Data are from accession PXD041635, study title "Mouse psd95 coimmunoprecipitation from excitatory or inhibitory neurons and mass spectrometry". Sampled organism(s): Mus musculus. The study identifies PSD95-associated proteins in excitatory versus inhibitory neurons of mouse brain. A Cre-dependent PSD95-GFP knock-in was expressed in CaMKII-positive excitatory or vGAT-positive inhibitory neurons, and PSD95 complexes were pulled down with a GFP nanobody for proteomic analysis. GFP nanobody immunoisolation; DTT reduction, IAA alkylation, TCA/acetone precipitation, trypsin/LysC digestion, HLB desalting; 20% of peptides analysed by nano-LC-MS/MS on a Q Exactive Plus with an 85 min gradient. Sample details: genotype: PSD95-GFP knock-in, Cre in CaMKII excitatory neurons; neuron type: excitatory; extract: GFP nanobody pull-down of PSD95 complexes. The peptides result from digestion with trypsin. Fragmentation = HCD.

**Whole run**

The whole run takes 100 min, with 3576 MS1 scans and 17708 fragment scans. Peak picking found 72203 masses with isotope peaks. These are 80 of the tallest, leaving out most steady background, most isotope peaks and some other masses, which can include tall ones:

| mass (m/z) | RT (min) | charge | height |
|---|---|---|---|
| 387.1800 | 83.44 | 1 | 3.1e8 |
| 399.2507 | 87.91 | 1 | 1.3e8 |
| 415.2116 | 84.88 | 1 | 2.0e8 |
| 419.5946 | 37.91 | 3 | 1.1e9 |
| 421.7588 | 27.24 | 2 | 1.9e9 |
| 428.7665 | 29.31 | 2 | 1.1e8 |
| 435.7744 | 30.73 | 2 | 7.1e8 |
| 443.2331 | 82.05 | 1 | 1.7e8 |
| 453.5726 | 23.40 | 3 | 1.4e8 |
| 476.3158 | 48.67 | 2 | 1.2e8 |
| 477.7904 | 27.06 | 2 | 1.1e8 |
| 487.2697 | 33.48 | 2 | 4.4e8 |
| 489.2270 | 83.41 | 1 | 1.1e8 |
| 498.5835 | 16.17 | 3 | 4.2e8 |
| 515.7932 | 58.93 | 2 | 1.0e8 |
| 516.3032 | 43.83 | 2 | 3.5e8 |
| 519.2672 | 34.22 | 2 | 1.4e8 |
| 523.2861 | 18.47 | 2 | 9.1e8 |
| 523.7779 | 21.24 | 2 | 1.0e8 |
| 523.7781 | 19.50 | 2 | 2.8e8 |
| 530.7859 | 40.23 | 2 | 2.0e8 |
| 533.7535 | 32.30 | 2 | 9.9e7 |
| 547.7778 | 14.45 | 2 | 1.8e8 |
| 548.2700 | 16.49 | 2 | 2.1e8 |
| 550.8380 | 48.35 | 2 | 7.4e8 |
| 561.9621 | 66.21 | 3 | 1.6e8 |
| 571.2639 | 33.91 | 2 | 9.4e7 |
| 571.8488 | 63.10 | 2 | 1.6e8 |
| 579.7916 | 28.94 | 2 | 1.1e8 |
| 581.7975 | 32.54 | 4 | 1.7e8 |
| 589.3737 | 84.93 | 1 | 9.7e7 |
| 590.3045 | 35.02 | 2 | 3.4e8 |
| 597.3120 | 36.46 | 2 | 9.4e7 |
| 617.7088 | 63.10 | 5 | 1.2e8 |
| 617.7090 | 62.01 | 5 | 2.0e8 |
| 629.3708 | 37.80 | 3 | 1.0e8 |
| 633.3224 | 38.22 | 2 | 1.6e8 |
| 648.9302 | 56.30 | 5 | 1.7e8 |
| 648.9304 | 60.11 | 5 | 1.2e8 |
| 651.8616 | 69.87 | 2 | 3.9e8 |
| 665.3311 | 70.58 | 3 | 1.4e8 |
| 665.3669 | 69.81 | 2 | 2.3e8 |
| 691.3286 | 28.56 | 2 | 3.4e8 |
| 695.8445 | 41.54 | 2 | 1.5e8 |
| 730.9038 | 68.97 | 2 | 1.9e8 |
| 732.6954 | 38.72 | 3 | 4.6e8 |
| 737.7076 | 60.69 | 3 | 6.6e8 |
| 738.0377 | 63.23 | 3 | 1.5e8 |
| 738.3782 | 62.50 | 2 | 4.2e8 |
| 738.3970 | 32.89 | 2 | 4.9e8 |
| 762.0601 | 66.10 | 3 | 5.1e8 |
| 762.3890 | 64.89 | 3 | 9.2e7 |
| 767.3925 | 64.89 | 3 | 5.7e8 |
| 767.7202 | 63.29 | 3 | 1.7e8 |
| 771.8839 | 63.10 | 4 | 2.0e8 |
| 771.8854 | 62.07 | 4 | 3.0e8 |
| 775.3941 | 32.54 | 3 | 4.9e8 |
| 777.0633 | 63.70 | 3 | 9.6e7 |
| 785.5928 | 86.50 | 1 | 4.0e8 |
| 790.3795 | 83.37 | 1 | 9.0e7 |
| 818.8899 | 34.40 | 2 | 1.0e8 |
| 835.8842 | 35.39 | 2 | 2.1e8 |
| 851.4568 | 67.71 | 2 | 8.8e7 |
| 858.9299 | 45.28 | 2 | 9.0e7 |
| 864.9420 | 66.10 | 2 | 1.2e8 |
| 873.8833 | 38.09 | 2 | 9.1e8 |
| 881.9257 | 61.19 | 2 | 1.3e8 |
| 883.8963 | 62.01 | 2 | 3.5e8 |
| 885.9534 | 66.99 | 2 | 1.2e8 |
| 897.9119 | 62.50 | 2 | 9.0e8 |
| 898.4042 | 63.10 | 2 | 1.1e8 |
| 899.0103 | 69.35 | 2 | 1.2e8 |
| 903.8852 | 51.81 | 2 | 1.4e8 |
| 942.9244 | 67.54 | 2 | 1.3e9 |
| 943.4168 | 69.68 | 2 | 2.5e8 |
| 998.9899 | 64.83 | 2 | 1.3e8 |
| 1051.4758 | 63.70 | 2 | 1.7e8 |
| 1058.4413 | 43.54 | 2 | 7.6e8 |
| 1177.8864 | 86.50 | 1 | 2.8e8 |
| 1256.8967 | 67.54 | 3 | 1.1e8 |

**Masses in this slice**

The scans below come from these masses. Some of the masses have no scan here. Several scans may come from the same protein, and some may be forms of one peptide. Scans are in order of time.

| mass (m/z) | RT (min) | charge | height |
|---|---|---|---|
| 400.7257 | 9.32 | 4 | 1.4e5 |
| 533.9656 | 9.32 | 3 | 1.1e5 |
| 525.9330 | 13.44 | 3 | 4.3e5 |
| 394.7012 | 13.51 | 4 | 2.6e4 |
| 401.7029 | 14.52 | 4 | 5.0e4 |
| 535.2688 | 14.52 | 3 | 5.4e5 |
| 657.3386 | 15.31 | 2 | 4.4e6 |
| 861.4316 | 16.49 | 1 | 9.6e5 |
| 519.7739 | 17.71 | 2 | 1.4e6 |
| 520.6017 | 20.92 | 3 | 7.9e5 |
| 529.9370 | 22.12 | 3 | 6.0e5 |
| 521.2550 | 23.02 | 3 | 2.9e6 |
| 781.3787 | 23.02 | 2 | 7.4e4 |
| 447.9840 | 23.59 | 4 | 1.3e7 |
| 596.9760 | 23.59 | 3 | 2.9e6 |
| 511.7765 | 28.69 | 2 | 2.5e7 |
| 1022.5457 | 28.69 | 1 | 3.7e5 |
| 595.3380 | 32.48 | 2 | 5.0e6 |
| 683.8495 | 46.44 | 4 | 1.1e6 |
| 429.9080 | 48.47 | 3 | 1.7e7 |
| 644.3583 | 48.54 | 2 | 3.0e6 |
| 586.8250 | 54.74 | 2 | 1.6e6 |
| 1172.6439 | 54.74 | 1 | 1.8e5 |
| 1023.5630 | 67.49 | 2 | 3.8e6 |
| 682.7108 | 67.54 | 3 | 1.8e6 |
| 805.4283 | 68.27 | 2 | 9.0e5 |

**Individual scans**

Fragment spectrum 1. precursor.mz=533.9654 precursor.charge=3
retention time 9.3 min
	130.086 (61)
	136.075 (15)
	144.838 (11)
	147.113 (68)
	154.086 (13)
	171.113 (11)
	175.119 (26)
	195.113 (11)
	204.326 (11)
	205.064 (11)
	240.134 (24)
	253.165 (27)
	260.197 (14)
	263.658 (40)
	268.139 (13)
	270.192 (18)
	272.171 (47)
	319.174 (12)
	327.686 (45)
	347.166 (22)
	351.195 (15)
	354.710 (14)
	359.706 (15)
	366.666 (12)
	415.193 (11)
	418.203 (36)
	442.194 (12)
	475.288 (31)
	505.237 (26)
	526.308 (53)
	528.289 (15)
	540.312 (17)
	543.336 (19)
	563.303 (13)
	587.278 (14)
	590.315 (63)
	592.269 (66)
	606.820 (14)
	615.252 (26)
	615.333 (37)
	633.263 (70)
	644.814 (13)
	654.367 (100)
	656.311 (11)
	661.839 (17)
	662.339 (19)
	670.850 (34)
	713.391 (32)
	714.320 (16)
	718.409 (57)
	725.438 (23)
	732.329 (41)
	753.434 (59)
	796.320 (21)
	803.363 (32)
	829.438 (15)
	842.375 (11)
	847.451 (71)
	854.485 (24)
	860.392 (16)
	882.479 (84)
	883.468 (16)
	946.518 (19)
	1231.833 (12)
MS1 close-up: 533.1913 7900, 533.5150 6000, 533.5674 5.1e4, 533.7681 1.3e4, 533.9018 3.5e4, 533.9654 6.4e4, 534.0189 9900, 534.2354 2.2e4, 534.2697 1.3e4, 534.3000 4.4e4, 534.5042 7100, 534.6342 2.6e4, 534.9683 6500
Ranked matches:
* LRQQQVEKDSQIK 99%
Source protein: Ras/Rap GTPase-activating protein SynGAP (Syngap1, F6SEU4)
Peak annotations: 130.086: y1-NH3 | 147.113: y1 | 253.165: b2-NH3 | 260.197: y2 | 263.658: b4 2+ | 270.192: b2 | 319.174: b5-NH3 2+ | 327.686: b5 2+ | 351.195: y6-NH3 2+ | 359.706: y6 2+ | 475.288: y4 | 526.308: b4 | 528.289: prec-NH3 3+ | 563.303: b9 2+ | 590.315: y5 | 606.820: b10 2+ | 654.367: b5 | 661.839: b11-H2O 2+ | 662.339: b11-NH3 2+ | 670.850: b11 2+ | 718.409: y6 | 725.438: a6 | 753.434: b6 | 829.438: y7-H2O | 847.451: y7 | 854.485: a7 | 882.479: b7 | 946.518: y8

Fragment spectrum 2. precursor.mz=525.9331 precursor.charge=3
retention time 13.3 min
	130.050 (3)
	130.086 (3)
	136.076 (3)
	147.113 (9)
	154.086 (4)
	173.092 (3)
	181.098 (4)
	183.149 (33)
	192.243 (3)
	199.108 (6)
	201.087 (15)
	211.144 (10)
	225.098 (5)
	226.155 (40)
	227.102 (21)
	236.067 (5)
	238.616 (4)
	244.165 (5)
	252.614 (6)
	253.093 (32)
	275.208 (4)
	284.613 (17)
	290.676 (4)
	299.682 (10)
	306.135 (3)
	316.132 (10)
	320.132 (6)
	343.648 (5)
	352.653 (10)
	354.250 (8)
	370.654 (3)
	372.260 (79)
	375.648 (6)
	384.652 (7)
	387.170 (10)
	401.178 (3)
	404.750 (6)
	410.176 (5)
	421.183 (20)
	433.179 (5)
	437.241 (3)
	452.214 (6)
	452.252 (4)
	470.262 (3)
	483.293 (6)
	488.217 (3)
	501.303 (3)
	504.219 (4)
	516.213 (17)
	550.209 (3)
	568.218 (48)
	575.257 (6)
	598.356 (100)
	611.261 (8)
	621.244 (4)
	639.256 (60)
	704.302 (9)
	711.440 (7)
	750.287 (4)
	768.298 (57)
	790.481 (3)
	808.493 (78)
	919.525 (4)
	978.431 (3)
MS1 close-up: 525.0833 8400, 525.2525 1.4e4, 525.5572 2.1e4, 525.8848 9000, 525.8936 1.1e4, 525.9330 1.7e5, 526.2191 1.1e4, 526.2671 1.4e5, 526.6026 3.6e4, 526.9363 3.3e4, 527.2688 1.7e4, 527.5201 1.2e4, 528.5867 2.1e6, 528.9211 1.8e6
Ranked matches:
* DHPAM[Oxidation]AEPLPEPKK 99%
Source protein: Ras/Rap GTPase-activating protein SynGAP (Syngap1, F6SEU4)
Peak annotations: 130.086: y1-NH3 | 147.113: y1 | 173.092: int. AE-CO | 183.149: int. PL-CO | 199.108: int. EP-CO | 201.087: int. AE | 211.144: int. PL | 225.098: a2 | 226.155: int. PK | 227.102: int. EP | 253.093: b2 | 275.208: y2 | 284.613: b5 2+ | 290.676: y5-H2O 2+ | 299.682: y5 2+ | 316.132: int. PAM[Oxidation] | 320.132: b6 2+ | 354.250: y3-H2O | 372.260: y3 | 375.648: b7-H2O 2+ | 384.652: b7 2+ | 387.170: int. PAM[Oxidation]A | 404.750: y7 2+ | 421.183: b4 | 433.179: b8 2+ | 437.241: int. EPLP | 452.252: int. PEPK | 483.293: y4-H2O | 501.303: y4 | 504.219: b5-CH4SO | 516.213: int. PAM[Oxidation]AE | 550.209: b5-H2O | 568.218: b5 | 575.257: b6-CH4SO | 598.356: y5 | 611.261: a6 | 621.244: b6-H2O | 639.256: b6 | 704.302: b7-CH4SO | 711.440: y6 | 750.287: b7-H2O | 768.298: b7 | 790.481: y7-H2O | 808.493: y7 | 919.525: y8-H2O | 978.431: b9

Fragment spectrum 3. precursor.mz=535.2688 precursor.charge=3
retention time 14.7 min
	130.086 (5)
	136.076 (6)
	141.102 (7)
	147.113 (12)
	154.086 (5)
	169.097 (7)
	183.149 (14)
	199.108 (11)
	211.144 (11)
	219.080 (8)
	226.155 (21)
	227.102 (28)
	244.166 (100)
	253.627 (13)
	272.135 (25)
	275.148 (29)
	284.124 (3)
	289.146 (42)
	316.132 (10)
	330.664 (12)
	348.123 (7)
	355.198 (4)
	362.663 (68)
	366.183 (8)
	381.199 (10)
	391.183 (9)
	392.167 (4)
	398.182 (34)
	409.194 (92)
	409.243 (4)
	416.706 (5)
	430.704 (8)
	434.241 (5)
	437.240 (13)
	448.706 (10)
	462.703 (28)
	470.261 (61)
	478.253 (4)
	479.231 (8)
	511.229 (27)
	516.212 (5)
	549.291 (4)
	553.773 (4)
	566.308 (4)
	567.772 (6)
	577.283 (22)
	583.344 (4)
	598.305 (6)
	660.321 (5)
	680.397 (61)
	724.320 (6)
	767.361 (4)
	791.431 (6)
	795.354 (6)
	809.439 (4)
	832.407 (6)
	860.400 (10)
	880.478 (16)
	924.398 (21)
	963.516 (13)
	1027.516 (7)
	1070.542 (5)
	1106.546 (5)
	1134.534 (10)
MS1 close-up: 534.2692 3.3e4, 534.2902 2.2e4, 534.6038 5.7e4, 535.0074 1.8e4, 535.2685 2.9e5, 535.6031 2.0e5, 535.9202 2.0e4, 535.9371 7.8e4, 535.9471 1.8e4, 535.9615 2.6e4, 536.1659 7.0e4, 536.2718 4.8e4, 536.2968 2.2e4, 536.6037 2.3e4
Ranked matches:
* RDHPAM[Oxidation]AEPLPEPK 99%
Source protein: Ras/Rap GTPase-activating protein SynGAP (Syngap1, F6SEU4)
Peak annotations: 130.086: y1-NH3 | 141.102: int. PA-CO | 147.113: y1 | 169.097: int. PA | 183.149: int. PL-CO | 199.108: int. EP-CO | 211.144: int. PL | 219.080: int. AM[Oxidation] | 226.155: y2-H2O | 227.102: int. EP | 244.166: y2 | 253.627: b4 2+ | 272.135: b2 | 289.146: b5 2+ | 316.132: int. PAM[Oxidation] | 348.123: int. M[Oxidation]AE | 355.198: y3-H2O | 362.663: b6 2+ | 381.199: a3 | 391.183: b3-H2O | 392.167: b3-NH3 | 398.182: b7 2+ | 409.194: b3 | 437.240: int. EPLP | 462.703: b8 2+ | 470.261: y4 | 511.229: b9 2+ | 516.212: int. PAM[Oxidation]AE | 549.291: a5 | 566.308: y11-CH4SO 2+ | 567.772: b10 2+ | 577.283: b5 | 583.344: y5 | 598.305: y11 2+ | 660.321: b6-CH4SO | 680.397: y6 | 724.320: b6 | 767.361: a7 | 791.431: y7-H2O | 795.354: b7 | 809.439: y7 | 860.400: b8-CH4SO | 880.478: y8 | 924.398: b8 | 963.516: y9-CH4SO | 1027.516: y9 | 1070.542: b10-CH4SO | 1106.546: a10 | 1134.534: b10

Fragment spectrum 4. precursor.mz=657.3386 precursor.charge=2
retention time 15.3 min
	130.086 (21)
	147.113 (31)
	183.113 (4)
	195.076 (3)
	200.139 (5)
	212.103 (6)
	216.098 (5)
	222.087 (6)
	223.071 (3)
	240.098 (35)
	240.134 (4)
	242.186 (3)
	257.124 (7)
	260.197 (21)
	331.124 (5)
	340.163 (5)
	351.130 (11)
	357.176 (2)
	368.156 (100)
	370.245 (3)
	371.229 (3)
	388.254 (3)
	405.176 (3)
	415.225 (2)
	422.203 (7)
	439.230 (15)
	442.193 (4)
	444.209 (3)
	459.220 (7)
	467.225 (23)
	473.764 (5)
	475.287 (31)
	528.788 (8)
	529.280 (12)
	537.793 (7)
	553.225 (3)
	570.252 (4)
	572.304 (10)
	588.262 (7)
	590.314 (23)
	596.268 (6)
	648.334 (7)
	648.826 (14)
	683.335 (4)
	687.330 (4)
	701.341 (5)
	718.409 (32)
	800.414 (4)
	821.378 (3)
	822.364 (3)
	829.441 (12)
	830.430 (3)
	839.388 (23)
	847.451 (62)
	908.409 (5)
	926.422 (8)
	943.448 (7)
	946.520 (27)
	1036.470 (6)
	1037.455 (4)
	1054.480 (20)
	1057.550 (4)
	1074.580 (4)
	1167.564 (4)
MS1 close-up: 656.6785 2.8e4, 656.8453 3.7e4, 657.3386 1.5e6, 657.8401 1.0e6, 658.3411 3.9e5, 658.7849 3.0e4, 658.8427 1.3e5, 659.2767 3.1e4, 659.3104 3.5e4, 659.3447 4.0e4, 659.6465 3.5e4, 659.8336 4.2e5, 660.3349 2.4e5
Against scan 1, the neutral mass is about 286.21 Da lighter. Recurring here: that scan's y1, y2, y4, y5, y6, y7 and y8. Shifted by that mass: that scan's b4 to 240.098 (b2 here), b5 to 368.156 (b3 here), b6 to 467.225 (b4 here), b7 to 596.268 (b5 here).
Ranked matches:
* [Gln->pyro-Glu]-QQQVEKDSQIK 99%
Source protein: Ras/Rap GTPase-activating protein SynGAP (Syngap1, F6SEU4)
Peak annotations: 130.086: y1-NH3 | 147.113: y1 | 212.103: a2 | 216.098: int. SQ | 222.087: b2-H2O | 223.071: b2-NH3 | 240.098: b2 | 242.186: y2-H2O | 257.124: int. QQ | 260.197: y2 | 331.124: int. DSQ | 340.163: a3 | 351.130: b3-NH3 | 357.176: int. QVE | 368.156: b3 | 370.245: y3-H2O | 371.229: y3-NH3 | 388.254: y3 | 415.225: y7-H2O 2+ | 439.230: a4 | 444.209: int. DSQI | 459.220: int. KDSQ | 467.225: b4 | 473.764: y8 2+ | 475.287: y4 | 528.788: y9-H2O 2+ | 529.280: y9-NH3 2+ | 537.793: y9 2+ | 572.304: y5-H2O | 590.314: y5 | 596.268: b5 | 648.334: prec-H2O 2+ | 648.826: prec-NH3 2+ | 718.409: y6 | 821.378: b7-H2O | 822.364: b7-NH3 | 829.441: y7-H2O | 830.430: y7-NH3 | 839.388: b7 | 847.451: y7 | 908.409: b8-H2O | 926.422: b8 | 946.520: y8 | 1036.470: b9-H2O | 1037.455: b9-NH3 | 1054.480: b9 | 1057.550: y9-NH3 | 1074.580: y9 | 1167.564: b10

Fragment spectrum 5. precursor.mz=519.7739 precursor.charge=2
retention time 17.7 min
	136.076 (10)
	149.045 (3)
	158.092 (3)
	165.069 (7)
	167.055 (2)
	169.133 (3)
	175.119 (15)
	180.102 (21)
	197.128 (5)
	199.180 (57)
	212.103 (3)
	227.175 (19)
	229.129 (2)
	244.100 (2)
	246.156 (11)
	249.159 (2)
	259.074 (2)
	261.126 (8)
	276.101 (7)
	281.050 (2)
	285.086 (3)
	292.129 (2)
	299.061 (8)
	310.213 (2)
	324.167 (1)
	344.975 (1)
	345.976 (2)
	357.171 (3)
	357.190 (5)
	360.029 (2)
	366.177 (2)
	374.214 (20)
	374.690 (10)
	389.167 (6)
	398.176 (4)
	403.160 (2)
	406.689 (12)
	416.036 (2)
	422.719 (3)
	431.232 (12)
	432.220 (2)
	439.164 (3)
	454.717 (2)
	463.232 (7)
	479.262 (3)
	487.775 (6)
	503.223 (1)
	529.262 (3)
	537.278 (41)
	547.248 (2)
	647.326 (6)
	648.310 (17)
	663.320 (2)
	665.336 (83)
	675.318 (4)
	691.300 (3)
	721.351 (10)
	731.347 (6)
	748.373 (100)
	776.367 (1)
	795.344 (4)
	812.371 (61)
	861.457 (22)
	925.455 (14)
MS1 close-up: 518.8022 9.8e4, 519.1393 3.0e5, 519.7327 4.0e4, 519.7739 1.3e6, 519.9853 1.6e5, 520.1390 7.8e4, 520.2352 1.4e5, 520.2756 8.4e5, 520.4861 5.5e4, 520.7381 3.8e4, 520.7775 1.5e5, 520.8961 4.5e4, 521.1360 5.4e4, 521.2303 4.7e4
Ranked matches:
* ILM[Oxidation]QYQAR 99%
Source protein: Ras/Rap GTPase-activating protein SynGAP (Syngap1, F6SEU4)
Peak annotations: 136.076: immonium Y | 158.092: y1-NH3 | 175.119: y1 | 199.180: a2 | 227.175: b2 | 229.129: y2-NH3 | 246.156: y2 | 261.126: int. LM[Oxidation] | 276.101: int. M[Oxidation]Q | 292.129: int. QY | 310.213: b3-CH4SO | 357.190: y3-NH3 | 374.214: b3 | 374.690: y6-CH4SO 2+ | 398.176: y6-NH3 2+ | 406.689: y6 2+ | 431.232: y7-CH4SO 2+ | 439.164: int. M[Oxidation]QY | 454.717: y7-NH3 2+ | 463.232: y7 2+ | 487.775: prec-CH4SO 2+ | 537.278: y4 | 647.326: b5-H2O | 648.310: b5-NH3 | 665.336: b5 | 748.373: y6-CH4SO | 776.367: b6-NH3 | 795.344: y6-NH3 | 812.371: y6 | 861.457: y7-CH4SO | 925.455: y7

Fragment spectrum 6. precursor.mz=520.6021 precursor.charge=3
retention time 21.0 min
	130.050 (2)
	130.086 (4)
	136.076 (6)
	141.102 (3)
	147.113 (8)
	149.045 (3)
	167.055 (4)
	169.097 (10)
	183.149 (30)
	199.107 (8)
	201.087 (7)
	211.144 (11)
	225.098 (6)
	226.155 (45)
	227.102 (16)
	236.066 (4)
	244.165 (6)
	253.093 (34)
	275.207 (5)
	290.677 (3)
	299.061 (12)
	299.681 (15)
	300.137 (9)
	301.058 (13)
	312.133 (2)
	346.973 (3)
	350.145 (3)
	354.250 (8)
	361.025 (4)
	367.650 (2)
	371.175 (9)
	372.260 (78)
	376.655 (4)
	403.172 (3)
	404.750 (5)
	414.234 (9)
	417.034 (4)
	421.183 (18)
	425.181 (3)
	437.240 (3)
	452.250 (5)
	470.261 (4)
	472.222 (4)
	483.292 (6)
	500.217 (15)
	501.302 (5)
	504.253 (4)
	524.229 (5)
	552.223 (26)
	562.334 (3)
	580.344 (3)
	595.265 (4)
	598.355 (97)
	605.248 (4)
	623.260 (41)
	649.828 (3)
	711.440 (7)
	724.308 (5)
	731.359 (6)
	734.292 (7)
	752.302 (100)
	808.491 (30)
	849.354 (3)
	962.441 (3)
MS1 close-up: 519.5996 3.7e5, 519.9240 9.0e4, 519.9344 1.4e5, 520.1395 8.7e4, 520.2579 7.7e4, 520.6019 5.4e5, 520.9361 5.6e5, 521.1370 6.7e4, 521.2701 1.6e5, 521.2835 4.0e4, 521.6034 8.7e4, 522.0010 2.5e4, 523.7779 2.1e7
Against scan 2, the neutral mass is about 15.99 Da lighter. The peaks in common include that scan's y2, y3, y4, y5, y5 2+, y6, y7 and y7 2+. Moved by the same mass, divided by the ion's charge: that scan's b5 to 552.223, b6 to 623.260, b6 2+ to 312.133, b7 to 752.302, b7 2+ to 376.655.
Ranked matches:
* DHPAMAEPLPEPKK 99%
Source protein: Ras/Rap GTPase-activating protein SynGAP (Syngap1, F6SEU4)
Peak annotations: 130.086: y1-NH3 | 141.102: int. PA-CO | 147.113: y1 | 169.097: int. PA | 183.149: int. PL-CO | 199.107: int. EP-CO | 201.087: int. AE | 211.144: int. PL | 225.098: a2 | 226.155: int. PK | 227.102: int. EP | 253.093: b2 | 275.207: y2 | 290.677: y5-H2O 2+ | 299.681: y5 2+ | 300.137: int. PAM | 312.133: b6 2+ | 350.145: b3 | 354.250: y3-H2O | 367.650: b7-H2O 2+ | 371.175: int. PAMA | 372.260: y3 | 376.655: b7 2+ | 403.172: b4-H2O | 404.750: y7 2+ | 421.183: b4 | 425.181: b8 2+ | 437.240: int. EPLP | 452.250: int. PEPK | 483.292: y4-H2O | 500.217: int. PAMAE | 501.302: y4 | 524.229: a5 | 552.223: b5 | 580.344: y5-H2O | 595.265: a6 | 598.355: y5 | 605.248: b6-H2O | 623.260: b6 | 711.440: y6 | 724.308: a7 | 734.292: b7-H2O | 752.302: b7 | 808.491: y7 | 849.354: b8 | 962.441: b9

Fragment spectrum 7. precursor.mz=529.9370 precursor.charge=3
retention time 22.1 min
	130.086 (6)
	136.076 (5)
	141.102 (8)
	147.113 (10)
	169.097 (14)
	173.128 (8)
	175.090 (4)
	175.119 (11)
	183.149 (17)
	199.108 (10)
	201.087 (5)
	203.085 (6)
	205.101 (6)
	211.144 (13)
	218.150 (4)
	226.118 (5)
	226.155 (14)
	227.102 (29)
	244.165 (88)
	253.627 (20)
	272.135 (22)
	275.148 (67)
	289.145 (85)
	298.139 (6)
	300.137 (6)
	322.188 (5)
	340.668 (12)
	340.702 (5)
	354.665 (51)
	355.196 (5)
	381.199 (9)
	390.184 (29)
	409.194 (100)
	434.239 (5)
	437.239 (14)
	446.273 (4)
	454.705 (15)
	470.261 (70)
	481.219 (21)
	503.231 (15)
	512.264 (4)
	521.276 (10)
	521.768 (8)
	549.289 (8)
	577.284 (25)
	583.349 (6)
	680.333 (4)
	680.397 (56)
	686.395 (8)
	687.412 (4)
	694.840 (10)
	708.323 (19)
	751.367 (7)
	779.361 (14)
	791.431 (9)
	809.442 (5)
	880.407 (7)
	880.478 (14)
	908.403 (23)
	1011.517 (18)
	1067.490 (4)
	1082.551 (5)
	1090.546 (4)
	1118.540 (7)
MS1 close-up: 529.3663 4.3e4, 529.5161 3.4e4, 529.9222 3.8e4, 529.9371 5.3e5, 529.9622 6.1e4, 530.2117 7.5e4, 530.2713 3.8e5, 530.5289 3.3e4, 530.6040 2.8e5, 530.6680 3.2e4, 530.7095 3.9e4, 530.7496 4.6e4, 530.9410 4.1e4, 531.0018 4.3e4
Relative to scan 3, the neutral mass is about 16.00 Da lighter. Shared peaks include that scan's b5 2+, y1, y2, y4, y5, y6, y7 and y8. Shifted by that mass, divided by the ion's charge: that scan's b6 to 708.323, b6 2+ to 354.665, b7 to 779.361, b7 2+ to 390.184, b8 to 908.403.
Ranked matches:
* RDHPAMAEPLPEPK 99%
Source protein: Ras/Rap GTPase-activating protein SynGAP (Syngap1, F6SEU4)
Peak annotations: 130.086: y1-NH3 | 141.102: int. PA-CO | 147.113: y1 | 169.097: int. PA | 175.090: int. AM-CO | 183.149: int. PL-CO | 199.108: int. EP-CO | 201.087: int. AE | 203.085: int. AM | 205.101: b3 2+ | 211.144: int. PL | 226.155: y2-H2O | 227.102: int. EP | 244.165: y2 | 253.627: b4 2+ | 272.135: b2 | 289.145: b5 2+ | 298.139: int. AEP | 300.137: int. PAM | 340.702: y6 2+ | 354.665: b6 2+ | 355.196: y3-H2O | 381.199: a3 | 390.184: b7 2+ | 409.194: b3 | 437.239: int. EPLP | 454.705: b8 2+ | 470.261: y4 | 503.231: b9 2+ | 549.289: a5 | 577.284: b5 | 583.349: y5 | 680.333: a6 | 680.397: y6 | 708.323: b6 | 751.367: a7 | 779.361: b7 | 791.431: y7-H2O | 809.442: y7 | 880.407: a8 | 880.478: y8 | 908.403: b8 | 1011.517: y9 | 1082.551: y10 | 1090.546: a10 | 1118.540: b10

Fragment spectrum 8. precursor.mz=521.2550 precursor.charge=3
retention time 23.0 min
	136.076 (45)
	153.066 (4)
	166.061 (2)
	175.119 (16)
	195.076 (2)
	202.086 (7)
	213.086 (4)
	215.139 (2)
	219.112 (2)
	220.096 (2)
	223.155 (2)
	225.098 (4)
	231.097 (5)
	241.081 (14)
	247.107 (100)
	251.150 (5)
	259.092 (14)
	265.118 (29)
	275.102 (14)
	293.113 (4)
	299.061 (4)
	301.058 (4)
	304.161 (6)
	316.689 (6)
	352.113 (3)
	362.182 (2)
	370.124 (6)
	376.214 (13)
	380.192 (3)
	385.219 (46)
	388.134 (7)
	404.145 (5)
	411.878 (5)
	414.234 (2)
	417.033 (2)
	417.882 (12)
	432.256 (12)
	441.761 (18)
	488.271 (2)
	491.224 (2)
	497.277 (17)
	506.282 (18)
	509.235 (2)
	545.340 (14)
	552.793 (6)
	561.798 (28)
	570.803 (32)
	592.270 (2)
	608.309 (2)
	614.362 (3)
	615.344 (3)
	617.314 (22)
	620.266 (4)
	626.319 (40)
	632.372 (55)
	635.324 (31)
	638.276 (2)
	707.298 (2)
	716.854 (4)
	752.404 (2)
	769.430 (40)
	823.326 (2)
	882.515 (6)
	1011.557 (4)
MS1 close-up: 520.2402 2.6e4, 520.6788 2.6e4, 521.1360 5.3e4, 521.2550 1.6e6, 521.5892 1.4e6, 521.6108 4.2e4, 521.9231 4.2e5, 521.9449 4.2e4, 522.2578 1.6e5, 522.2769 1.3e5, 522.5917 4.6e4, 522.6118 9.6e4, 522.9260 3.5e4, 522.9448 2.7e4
Ranked matches:
* EYEEEIHSLKER 99%
Source protein: Ras/Rap GTPase-activating protein SynGAP (Syngap1, F6SEU4)
Peak annotations: 136.076: immonium Y | 175.119: y1 | 223.155: int. IH-CO | 225.098: int. HS | 231.097: int. EE-CO | 241.081: int. EE-H2O | 251.150: int. IH | 259.092: int. EE | 265.118: a2 | 275.102: b2-H2O | 293.113: b2 | 304.161: y2 | 316.689: y5 2+ | 362.182: int. EIH-H2O | 370.124: int. EEE-H2O | 376.214: y6-H2O 2+ | 380.192: int. EIH | 385.219: y6 2+ | 388.134: int. EEE | 404.145: b3-H2O | 432.256: y3 | 441.761: y7 2+ | 497.277: y8-H2O 2+ | 506.282: y8 2+ | 509.235: int. EEIH | 545.340: y4 | 561.798: y9-H2O 2+ | 570.803: y9 2+ | 614.362: y5-H2O | 615.344: y5-NH3 | 626.319: y10-H2O 2+ | 632.372: y5 | 635.324: y10 2+ | 716.854: y11 2+ | 752.404: y6-NH3 | 769.430: y6 | 882.515: y7 | 1011.557: y8

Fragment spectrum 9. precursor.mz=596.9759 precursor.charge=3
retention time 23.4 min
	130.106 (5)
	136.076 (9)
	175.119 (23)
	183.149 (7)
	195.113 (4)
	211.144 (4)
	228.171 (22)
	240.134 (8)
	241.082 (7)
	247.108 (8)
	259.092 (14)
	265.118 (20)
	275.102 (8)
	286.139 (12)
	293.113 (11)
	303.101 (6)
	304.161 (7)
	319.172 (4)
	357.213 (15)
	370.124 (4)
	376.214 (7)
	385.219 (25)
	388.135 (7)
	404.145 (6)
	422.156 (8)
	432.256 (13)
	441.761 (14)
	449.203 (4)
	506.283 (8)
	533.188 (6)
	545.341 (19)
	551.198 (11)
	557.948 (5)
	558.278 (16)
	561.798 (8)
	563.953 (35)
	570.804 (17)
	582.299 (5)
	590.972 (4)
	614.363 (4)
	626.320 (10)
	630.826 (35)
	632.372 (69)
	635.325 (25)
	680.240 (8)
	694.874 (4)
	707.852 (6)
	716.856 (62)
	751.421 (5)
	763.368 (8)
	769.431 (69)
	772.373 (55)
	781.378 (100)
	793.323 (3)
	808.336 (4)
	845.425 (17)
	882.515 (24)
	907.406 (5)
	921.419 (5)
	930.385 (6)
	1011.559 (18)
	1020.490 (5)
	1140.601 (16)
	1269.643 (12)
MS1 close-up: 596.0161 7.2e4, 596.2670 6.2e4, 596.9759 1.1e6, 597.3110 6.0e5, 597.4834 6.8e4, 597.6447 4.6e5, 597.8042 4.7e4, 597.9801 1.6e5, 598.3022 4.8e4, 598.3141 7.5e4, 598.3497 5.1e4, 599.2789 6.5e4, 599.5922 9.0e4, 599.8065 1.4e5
Relative to scan 8, this peptide measures about 227.16 Da heavier. The peaks in common include that scan's y6 2+, y7, y7 2+, y8, y8 2+, y9 2+, y10 2+ and y11 2+.
Ranked matches:
* VKEYEEEIHSLKER 99%
Source protein: Ras/Rap GTPase-activating protein SynGAP (Syngap1, F6SEU4)
Peak annotations: 136.076: immonium Y | 175.119: y1 | 211.144: b2-NH3 | 228.171: b2 | 241.082: int. EE-H2O | 259.092: int. EE | 265.118: int. EY-CO | 275.102: int. EY-H2O | 293.113: int. EY | 304.161: y2 | 357.213: b3 | 370.124: int. EEE-H2O | 376.214: y6-H2O 2+ | 385.219: y6 2+ | 388.135: int. EEE | 404.145: int. EYE-H2O | 422.156: int. EYE | 432.256: y3 | 441.761: y7 2+ | 506.283: y8 2+ | 545.341: y4 | 551.198: int. EYEE | 561.798: y9-H2O 2+ | 563.953: y13 3+ | 570.804: y9 2+ | 590.972: prec-H2O 3+ | 614.363: y5-H2O | 626.320: y10-H2O 2+ | 632.372: y5 | 635.325: y10 2+ | 707.852: y11-H2O 2+ | 716.856: y11 2+ | 751.421: y6-H2O | 769.431: y6 | 772.373: y12-H2O 2+ | 781.378: y12 2+ | 845.425: y13 2+ | 882.515: y7 | 907.406: b7 | 1011.559: y8 | 1020.490: b8 | 1140.601: y9 | 1269.643: y10

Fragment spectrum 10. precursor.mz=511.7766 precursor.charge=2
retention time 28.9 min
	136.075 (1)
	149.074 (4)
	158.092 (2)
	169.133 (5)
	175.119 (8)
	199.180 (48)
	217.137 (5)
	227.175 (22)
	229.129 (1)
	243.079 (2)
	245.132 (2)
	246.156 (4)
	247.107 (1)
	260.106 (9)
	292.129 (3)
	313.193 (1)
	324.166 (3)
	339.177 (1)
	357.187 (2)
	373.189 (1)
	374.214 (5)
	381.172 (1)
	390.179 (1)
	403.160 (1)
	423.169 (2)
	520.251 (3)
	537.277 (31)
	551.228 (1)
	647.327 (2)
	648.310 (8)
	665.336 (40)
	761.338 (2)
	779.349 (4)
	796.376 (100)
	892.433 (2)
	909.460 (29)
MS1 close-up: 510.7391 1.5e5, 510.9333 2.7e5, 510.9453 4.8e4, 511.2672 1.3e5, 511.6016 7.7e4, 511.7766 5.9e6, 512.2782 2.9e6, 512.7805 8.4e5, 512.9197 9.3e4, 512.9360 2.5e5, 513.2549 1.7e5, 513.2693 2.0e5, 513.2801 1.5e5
Relative to scan 5, this peptide measures about 15.99 Da lighter. Recurring here: scan 5's b2, y1, y2 and y4. Shifted by that mass: that scan's y6 to 796.376, y7 to 909.460.
Ranked matches:
* ILMQYQAR 99%
Source protein: Ras/Rap GTPase-activating protein SynGAP (Syngap1, F6SEU4)
Peak annotations: 136.075: immonium Y | 158.092: y1-NH3 | 175.119: y1 | 199.180: a2 | 217.137: int. LM-CO | 227.175: b2 | 229.129: y2-NH3 | 245.132: int. LM | 246.156: y2 | 260.106: int. MQ | 292.129: int. QY | 357.187: y3-NH3 | 373.189: int. LMQ | 374.214: y3 | 390.179: y6-NH3 2+ | 423.169: int. MQY | 520.251: y4-NH3 | 537.277: y4 | 551.228: int. MQYQ | 648.310: y5-NH3 | 665.336: y5 | 779.349: y6-NH3 | 796.376: y6 | 892.433: y7-NH3 | 909.460: y7

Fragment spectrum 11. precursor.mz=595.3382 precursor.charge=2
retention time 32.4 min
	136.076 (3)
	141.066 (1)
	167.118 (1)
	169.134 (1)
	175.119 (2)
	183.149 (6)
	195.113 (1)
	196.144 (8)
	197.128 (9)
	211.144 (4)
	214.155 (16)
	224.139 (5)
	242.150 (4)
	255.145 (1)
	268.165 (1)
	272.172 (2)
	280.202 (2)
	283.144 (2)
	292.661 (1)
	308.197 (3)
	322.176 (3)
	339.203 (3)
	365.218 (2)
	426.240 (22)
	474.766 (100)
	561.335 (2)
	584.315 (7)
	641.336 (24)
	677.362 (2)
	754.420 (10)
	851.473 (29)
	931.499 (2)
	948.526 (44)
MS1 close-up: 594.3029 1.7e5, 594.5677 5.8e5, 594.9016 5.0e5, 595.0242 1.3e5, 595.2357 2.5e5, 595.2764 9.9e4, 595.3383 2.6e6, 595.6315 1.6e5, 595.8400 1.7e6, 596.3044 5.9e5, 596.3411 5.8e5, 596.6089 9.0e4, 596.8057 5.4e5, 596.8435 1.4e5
Ranked matches:
* QLPPLGPTNPR 99%
Source protein: Ras/Rap GTPase-activating protein SynGAP (Syngap1, F6SEU4)
Peak annotations: 167.118: int. PP-CO | 175.119: y1 | 183.149: int. LP-CO | 195.113: int. PP | 211.144: int. LP | 214.155: a2 | 224.139: b2-H2O | 242.150: b2 | 255.145: y2-NH3 | 268.165: int. PLG | 272.172: y2 | 292.661: y5 2+ | 308.197: int. LPP | 322.176: b3-NH3 | 339.203: b3 | 365.218: int. PPLG | 426.240: y8 2+ | 474.766: y9 2+ | 584.315: y5 | 641.336: y6 | 754.420: y7 | 851.473: y8 | 931.499: y9-NH3 | 948.526: y9

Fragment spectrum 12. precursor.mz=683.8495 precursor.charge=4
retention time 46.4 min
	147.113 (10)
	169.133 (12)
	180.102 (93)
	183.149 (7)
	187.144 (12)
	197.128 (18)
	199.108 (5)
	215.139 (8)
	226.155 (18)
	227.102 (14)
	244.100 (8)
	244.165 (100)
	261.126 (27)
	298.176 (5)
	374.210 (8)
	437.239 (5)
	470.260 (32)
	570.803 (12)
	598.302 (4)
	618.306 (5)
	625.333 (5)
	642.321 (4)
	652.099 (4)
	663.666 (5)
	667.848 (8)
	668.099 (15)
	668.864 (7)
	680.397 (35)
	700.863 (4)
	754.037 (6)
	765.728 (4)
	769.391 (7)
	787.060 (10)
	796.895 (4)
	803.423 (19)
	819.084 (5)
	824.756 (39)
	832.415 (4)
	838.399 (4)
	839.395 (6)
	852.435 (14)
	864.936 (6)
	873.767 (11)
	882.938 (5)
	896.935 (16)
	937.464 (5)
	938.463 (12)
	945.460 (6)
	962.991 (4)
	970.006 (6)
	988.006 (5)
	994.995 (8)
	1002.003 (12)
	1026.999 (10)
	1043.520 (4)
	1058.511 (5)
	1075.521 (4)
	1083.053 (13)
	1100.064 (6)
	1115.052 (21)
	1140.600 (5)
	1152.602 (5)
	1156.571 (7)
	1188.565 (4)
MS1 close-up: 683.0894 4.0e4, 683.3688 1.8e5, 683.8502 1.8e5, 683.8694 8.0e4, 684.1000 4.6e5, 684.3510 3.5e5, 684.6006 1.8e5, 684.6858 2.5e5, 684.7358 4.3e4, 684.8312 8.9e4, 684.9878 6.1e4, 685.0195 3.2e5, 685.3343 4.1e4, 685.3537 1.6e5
Compared with scan 3, the neutral mass is about 1128.58 Da heavier. Recurring here: that scan's y1, y2, y4, y6 and y11 2+. Shifted by that mass, divided by the ion's charge: scan 3's b8 2+ to 1026.999 (b17 2+ here), b9 2+ to 1075.521 (b18 2+ here).
Ranked matches:
* LM[Oxidation]LVEEELRRDHPAM[Oxidation]AEPLPEPK 99%
Source protein: Ras/Rap GTPase-activating protein SynGAP (Syngap1, F6SEU4)
Peak annotations: 147.113: y1 | 197.128: b2-CH4SO | 226.155: y2-H2O | 244.165: y2 | 261.126: b2 | 374.210: b3 | 437.239: int. EPLP | 470.260: y4 | 598.302: y11 2+ | 618.306: b15 3+ | 667.848: prec-CH4SO 4+ | 668.099: prec-CH4SO 4+ M+1 | 680.397: y6 | 700.863: b11 2+ | 754.037: y19 3+ | 769.391: b12 2+ | 787.060: y20 3+ | 824.756: y21 3+ | 873.767: y22 3+ | 1026.999: b17 2+ | 1075.521: b18 2+

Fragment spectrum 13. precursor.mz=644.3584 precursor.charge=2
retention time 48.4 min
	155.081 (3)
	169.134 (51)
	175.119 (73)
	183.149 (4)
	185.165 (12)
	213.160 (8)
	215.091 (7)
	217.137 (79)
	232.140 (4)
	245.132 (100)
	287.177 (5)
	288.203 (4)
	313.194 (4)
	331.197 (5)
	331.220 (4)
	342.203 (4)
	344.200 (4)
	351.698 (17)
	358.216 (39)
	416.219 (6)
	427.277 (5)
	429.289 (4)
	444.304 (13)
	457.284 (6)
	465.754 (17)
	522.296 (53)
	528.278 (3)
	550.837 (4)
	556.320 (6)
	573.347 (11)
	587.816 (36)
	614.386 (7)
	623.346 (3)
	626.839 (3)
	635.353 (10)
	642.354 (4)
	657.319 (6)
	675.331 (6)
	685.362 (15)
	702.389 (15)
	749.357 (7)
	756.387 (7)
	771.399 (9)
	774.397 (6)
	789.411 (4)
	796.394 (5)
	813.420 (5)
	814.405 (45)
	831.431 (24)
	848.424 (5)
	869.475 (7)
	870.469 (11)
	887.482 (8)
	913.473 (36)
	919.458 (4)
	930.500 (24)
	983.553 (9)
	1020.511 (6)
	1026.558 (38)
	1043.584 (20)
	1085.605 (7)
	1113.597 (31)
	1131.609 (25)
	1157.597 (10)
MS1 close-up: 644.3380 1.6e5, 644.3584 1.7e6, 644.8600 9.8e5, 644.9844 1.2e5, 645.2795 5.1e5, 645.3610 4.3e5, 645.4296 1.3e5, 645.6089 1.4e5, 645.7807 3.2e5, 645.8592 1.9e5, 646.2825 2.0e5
Ranked matches:
* LMLVEEELRR 99%
Source protein: Ras/Rap GTPase-activating protein SynGAP (Syngap1, F6SEU4)
Peak annotations: 175.119: y1 | 185.165: int. LV-CO | 213.160: int. LV | 217.137: a2 | 245.132: b2 | 331.220: y2 | 342.203: int. LVE | 344.200: int. MLV | 351.698: y5 2+ | 358.216: b3 | 416.219: y6 2+ | 427.277: y3-NH3 | 429.289: a4 | 444.304: y3 | 457.284: b4 | 465.754: y7 2+ | 522.296: y8 2+ | 528.278: int. EELR | 556.320: y4-NH3 | 573.347: y4 | 587.816: y9 2+ | 635.353: prec-H2O 2+ | 685.362: y5-NH3 | 702.389: y5 | 813.420: y6-H2O | 814.405: y6-NH3 | 831.431: y6 | 913.473: y7-NH3 | 930.500: y7 | 1026.558: y8-NH3 | 1043.584: y8 | 1085.605: a9 | 1113.597: b9 | 1157.597: y9-NH3

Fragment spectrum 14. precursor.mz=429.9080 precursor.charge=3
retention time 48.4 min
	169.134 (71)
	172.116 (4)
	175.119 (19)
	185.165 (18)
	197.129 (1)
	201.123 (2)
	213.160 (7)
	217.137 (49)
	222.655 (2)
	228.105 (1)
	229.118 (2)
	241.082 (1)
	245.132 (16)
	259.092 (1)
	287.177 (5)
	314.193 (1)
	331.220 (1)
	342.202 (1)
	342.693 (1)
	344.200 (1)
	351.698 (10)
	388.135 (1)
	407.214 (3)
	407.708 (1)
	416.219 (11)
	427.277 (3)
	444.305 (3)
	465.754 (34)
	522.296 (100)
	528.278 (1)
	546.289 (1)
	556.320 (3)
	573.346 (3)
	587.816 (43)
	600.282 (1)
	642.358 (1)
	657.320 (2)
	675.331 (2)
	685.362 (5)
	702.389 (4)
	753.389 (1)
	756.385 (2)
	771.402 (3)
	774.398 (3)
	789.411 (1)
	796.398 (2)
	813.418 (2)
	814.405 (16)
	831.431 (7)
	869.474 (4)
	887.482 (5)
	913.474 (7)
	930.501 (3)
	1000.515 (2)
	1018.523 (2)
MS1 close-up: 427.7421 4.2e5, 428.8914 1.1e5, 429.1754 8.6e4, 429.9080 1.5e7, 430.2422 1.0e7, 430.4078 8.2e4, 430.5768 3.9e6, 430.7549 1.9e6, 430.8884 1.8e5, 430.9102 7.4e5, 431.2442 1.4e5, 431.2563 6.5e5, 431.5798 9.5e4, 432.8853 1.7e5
The same neutral mass as scan 13, at another charge and at about the same time. The peaks in common include that scan's y5, y5 2+, y6, y6 2+, y7, y7 2+, y8 2+ and y9 2+.
Ranked matches:
* LMLVEEELRR 99%
Source protein: Ras/Rap GTPase-activating protein SynGAP (Syngap1, F6SEU4)
Peak annotations: 175.119: y1 | 185.165: int. LV-CO | 201.123: int. VE-CO | 213.160: int. LV | 217.137: a2 | 222.655: y3 2+ | 229.118: int. VE | 241.082: int. EE-H2O | 245.132: b2 | 259.092: int. EE | 287.177: y4 2+ | 314.193: y2-NH3 | 331.220: y2 | 342.202: int. LVE | 342.693: y5-H2O 2+ | 344.200: int. MLV | 351.698: y5 2+ | 388.135: int. EEE | 407.214: y6-H2O 2+ | 407.708: y6-NH3 2+ | 416.219: y6 2+ | 427.277: y3-NH3 | 444.305: y3 | 465.754: y7 2+ | 522.296: y8 2+ | 528.278: int. EELR | 556.320: y4-NH3 | 573.346: y4 | 587.816: y9 2+ | 685.362: y5-NH3 | 702.389: y5 | 813.418: y6-H2O | 814.405: y6-NH3 | 831.431: y6 | 913.474: y7-NH3 | 930.501: y7

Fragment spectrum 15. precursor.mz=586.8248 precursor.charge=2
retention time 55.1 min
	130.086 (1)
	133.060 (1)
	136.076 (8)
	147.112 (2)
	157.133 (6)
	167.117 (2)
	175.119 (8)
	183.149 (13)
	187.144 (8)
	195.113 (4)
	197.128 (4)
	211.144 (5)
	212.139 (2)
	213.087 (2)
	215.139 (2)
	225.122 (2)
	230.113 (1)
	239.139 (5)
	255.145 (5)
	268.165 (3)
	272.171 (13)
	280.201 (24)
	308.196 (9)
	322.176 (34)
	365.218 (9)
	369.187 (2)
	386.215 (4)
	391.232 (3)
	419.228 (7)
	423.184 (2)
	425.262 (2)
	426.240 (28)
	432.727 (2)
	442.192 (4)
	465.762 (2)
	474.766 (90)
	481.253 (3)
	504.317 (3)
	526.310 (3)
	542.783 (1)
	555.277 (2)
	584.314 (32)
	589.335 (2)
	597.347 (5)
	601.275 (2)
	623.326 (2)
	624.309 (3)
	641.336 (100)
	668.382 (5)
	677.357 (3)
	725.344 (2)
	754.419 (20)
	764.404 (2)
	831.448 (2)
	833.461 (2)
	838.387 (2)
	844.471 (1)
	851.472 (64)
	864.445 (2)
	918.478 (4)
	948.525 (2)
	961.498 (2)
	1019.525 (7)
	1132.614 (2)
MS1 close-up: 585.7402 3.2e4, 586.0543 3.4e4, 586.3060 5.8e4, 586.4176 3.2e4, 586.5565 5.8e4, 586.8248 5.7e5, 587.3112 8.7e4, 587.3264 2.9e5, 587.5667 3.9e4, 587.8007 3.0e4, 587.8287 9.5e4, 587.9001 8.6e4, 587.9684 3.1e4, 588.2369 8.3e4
Relative to scan 11, this peptide measures about 17.03 Da lighter. Recurring here: that scan's y2, y5, y6, y7, y8, y8 2+, y9 and y9 2+. Shifted by that mass: that scan's b2 to 225.122, b3 to 322.176.
Ranked matches:
* [Gln->pyro-Glu]-QLPPLGPTNPR 99%
Source protein: Ras/Rap GTPase-activating protein SynGAP (Syngap1, F6SEU4)
Peak annotations: 167.117: int. PP-CO | 175.119: y1 | 183.149: int. LP-CO | 195.113: int. PP | 197.128: a2 | 211.144: int. LP | 225.122: b2 | 255.145: y2-NH3 | 268.165: int. PLG | 272.171: y2 | 308.196: int. LPP | 322.176: b3 | 365.218: int. PPLG | 369.187: y3-NH3 | 386.215: y3 | 391.232: a4 | 419.228: b4 | 426.240: y8 2+ | 465.762: y9-H2O 2+ | 474.766: y9 2+ | 584.314: y5 | 589.335: b6 | 623.326: y6-H2O | 624.309: y6-NH3 | 641.336: y6 | 668.382: b7-H2O | 754.419: y7 | 833.461: y8-H2O | 851.472: y8 | 948.525: y9

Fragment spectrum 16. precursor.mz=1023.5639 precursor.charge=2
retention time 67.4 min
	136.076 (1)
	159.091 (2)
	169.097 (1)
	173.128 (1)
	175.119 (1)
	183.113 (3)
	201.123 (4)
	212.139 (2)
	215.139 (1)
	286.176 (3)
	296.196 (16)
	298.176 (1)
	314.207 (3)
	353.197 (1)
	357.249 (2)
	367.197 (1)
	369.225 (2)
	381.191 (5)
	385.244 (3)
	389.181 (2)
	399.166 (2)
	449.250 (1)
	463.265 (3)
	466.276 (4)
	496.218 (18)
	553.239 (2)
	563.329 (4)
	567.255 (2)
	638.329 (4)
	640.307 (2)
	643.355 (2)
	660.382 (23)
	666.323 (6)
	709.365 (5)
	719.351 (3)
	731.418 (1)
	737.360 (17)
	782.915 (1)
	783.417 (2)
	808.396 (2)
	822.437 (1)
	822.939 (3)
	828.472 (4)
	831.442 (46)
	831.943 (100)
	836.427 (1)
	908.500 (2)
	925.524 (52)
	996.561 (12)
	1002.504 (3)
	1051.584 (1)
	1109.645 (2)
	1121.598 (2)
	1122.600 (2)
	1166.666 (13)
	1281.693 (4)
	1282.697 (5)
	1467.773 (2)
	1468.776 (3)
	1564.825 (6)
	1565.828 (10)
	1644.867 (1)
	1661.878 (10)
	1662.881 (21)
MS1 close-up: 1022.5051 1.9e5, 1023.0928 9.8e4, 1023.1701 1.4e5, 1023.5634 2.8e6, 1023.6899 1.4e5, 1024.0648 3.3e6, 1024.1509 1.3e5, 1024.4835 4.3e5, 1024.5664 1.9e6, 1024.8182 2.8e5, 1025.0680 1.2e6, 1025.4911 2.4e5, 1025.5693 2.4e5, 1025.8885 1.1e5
Ranked matches:
* VTLAPPWN[Deamidated]GLAPPAPPPPPR 99%
Source protein: Ras/Rap GTPase-activating protein SynGAP (Syngap1, F6SEU4)
Peak annotations: 159.091: immonium W | 169.097: int. AP | 173.128: a2 | 175.119: y1 | 183.113: b2-H2O | 201.123: b2 | 215.139: int. TL | 286.176: int. TLA | 296.196: b3-H2O | 314.207: b3 | 357.249: a4 | 369.225: y3 | 381.191: int. PPW | 385.244: b4 | 399.166: int. PWN[Deamidated] | 449.250: y4-NH3 | 466.276: y4 | 496.218: int. PPWN[Deamidated] | 553.239: int. PPWN[Deamidated]G | 563.329: y5 | 640.307: int. PWN[Deamidated]GLA | 643.355: y6-NH3 | 660.382: y6 | 666.323: int. PPWN[Deamidated]GL | 731.418: y7 | 782.915: y15 2+ | 783.417: y15 2+ M+1 | 828.472: y8 | 831.442: y16 2+ | 908.500: y9-NH3 | 925.524: y9 | 996.561: y10 | 1109.645: y11 | 1121.598: b11 | 1122.600: b11 M+1 | 1166.666: y12 | 1281.693: y13 | 1282.697: y13 M+1 | 1467.773: y14 | 1468.776: y14 M+1 | 1564.825: y15 | 1565.828: y15 M+1 | 1661.878: y16

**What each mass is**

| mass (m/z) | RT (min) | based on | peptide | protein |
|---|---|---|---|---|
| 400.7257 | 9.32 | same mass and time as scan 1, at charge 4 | LRQQQVEKDSQIK | Syngap1 |
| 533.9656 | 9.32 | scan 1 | LRQQQVEKDSQIK | Syngap1 |
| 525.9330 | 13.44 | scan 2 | DHPAM[Oxidation]AEPLPEPKK | Syngap1 |
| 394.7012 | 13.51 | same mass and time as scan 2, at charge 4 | DHPAM[Oxidation]AEPLPEPKK | Syngap1 |
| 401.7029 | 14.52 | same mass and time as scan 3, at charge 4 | RDHPAM[Oxidation]AEPLPEPK | Syngap1 |
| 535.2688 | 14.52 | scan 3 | RDHPAM[Oxidation]AEPLPEPK | Syngap1 |
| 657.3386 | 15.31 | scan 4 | [Gln->pyro-Glu]-QQQVEKDSQIK | Syngap1 |
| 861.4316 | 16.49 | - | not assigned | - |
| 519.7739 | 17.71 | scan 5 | ILM[Oxidation]QYQAR | Syngap1 |
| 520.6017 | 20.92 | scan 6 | DHPAMAEPLPEPKK | Syngap1 |
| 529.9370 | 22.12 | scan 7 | RDHPAMAEPLPEPK | Syngap1 |
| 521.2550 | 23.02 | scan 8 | EYEEEIHSLKER | Syngap1 |
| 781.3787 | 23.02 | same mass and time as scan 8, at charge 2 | EYEEEIHSLKER | Syngap1 |
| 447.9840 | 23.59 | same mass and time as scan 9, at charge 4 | VKEYEEEIHSLKER | Syngap1 |
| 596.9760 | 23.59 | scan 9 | VKEYEEEIHSLKER | Syngap1 |
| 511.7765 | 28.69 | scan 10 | ILMQYQAR | Syngap1 |
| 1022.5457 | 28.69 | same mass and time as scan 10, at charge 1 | ILMQYQAR | Syngap1 |
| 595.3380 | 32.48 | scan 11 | QLPPLGPTNPR | Syngap1 |
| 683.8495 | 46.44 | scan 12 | LM[Oxidation]LVEEELRRDHPAM[Oxidation]AEPLPEPK | Syngap1 |
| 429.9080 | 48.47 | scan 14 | LMLVEEELRR | Syngap1 |
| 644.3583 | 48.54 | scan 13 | LMLVEEELRR | Syngap1 |
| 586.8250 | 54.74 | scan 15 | [Gln->pyro-Glu]-QLPPLGPTNPR | Syngap1 |
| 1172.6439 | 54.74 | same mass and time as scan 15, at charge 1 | [Gln->pyro-Glu]-QLPPLGPTNPR | Syngap1 |
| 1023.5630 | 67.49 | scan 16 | VTLAPPWN[Deamidated]GLAPPAPPPPPR | Syngap1 |
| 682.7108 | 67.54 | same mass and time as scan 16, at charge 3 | VTLAPPWN[Deamidated]GLAPPAPPPPPR | Syngap1 |
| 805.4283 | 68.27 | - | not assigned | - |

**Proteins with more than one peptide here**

- Scans 1, 2, 3, 4, 5, 6, 7, 8, 9, 10, 11, 12, 13, 14, 15 and 16: 11 peptides of Ras/Rap GTPase-activating protein SynGAP (Syngap1, F6SEU4). These scans cover residues 1192-1205, 1230-1237, 1245-1257, 1263-1286 and 1295-1325 of its 1340 residues.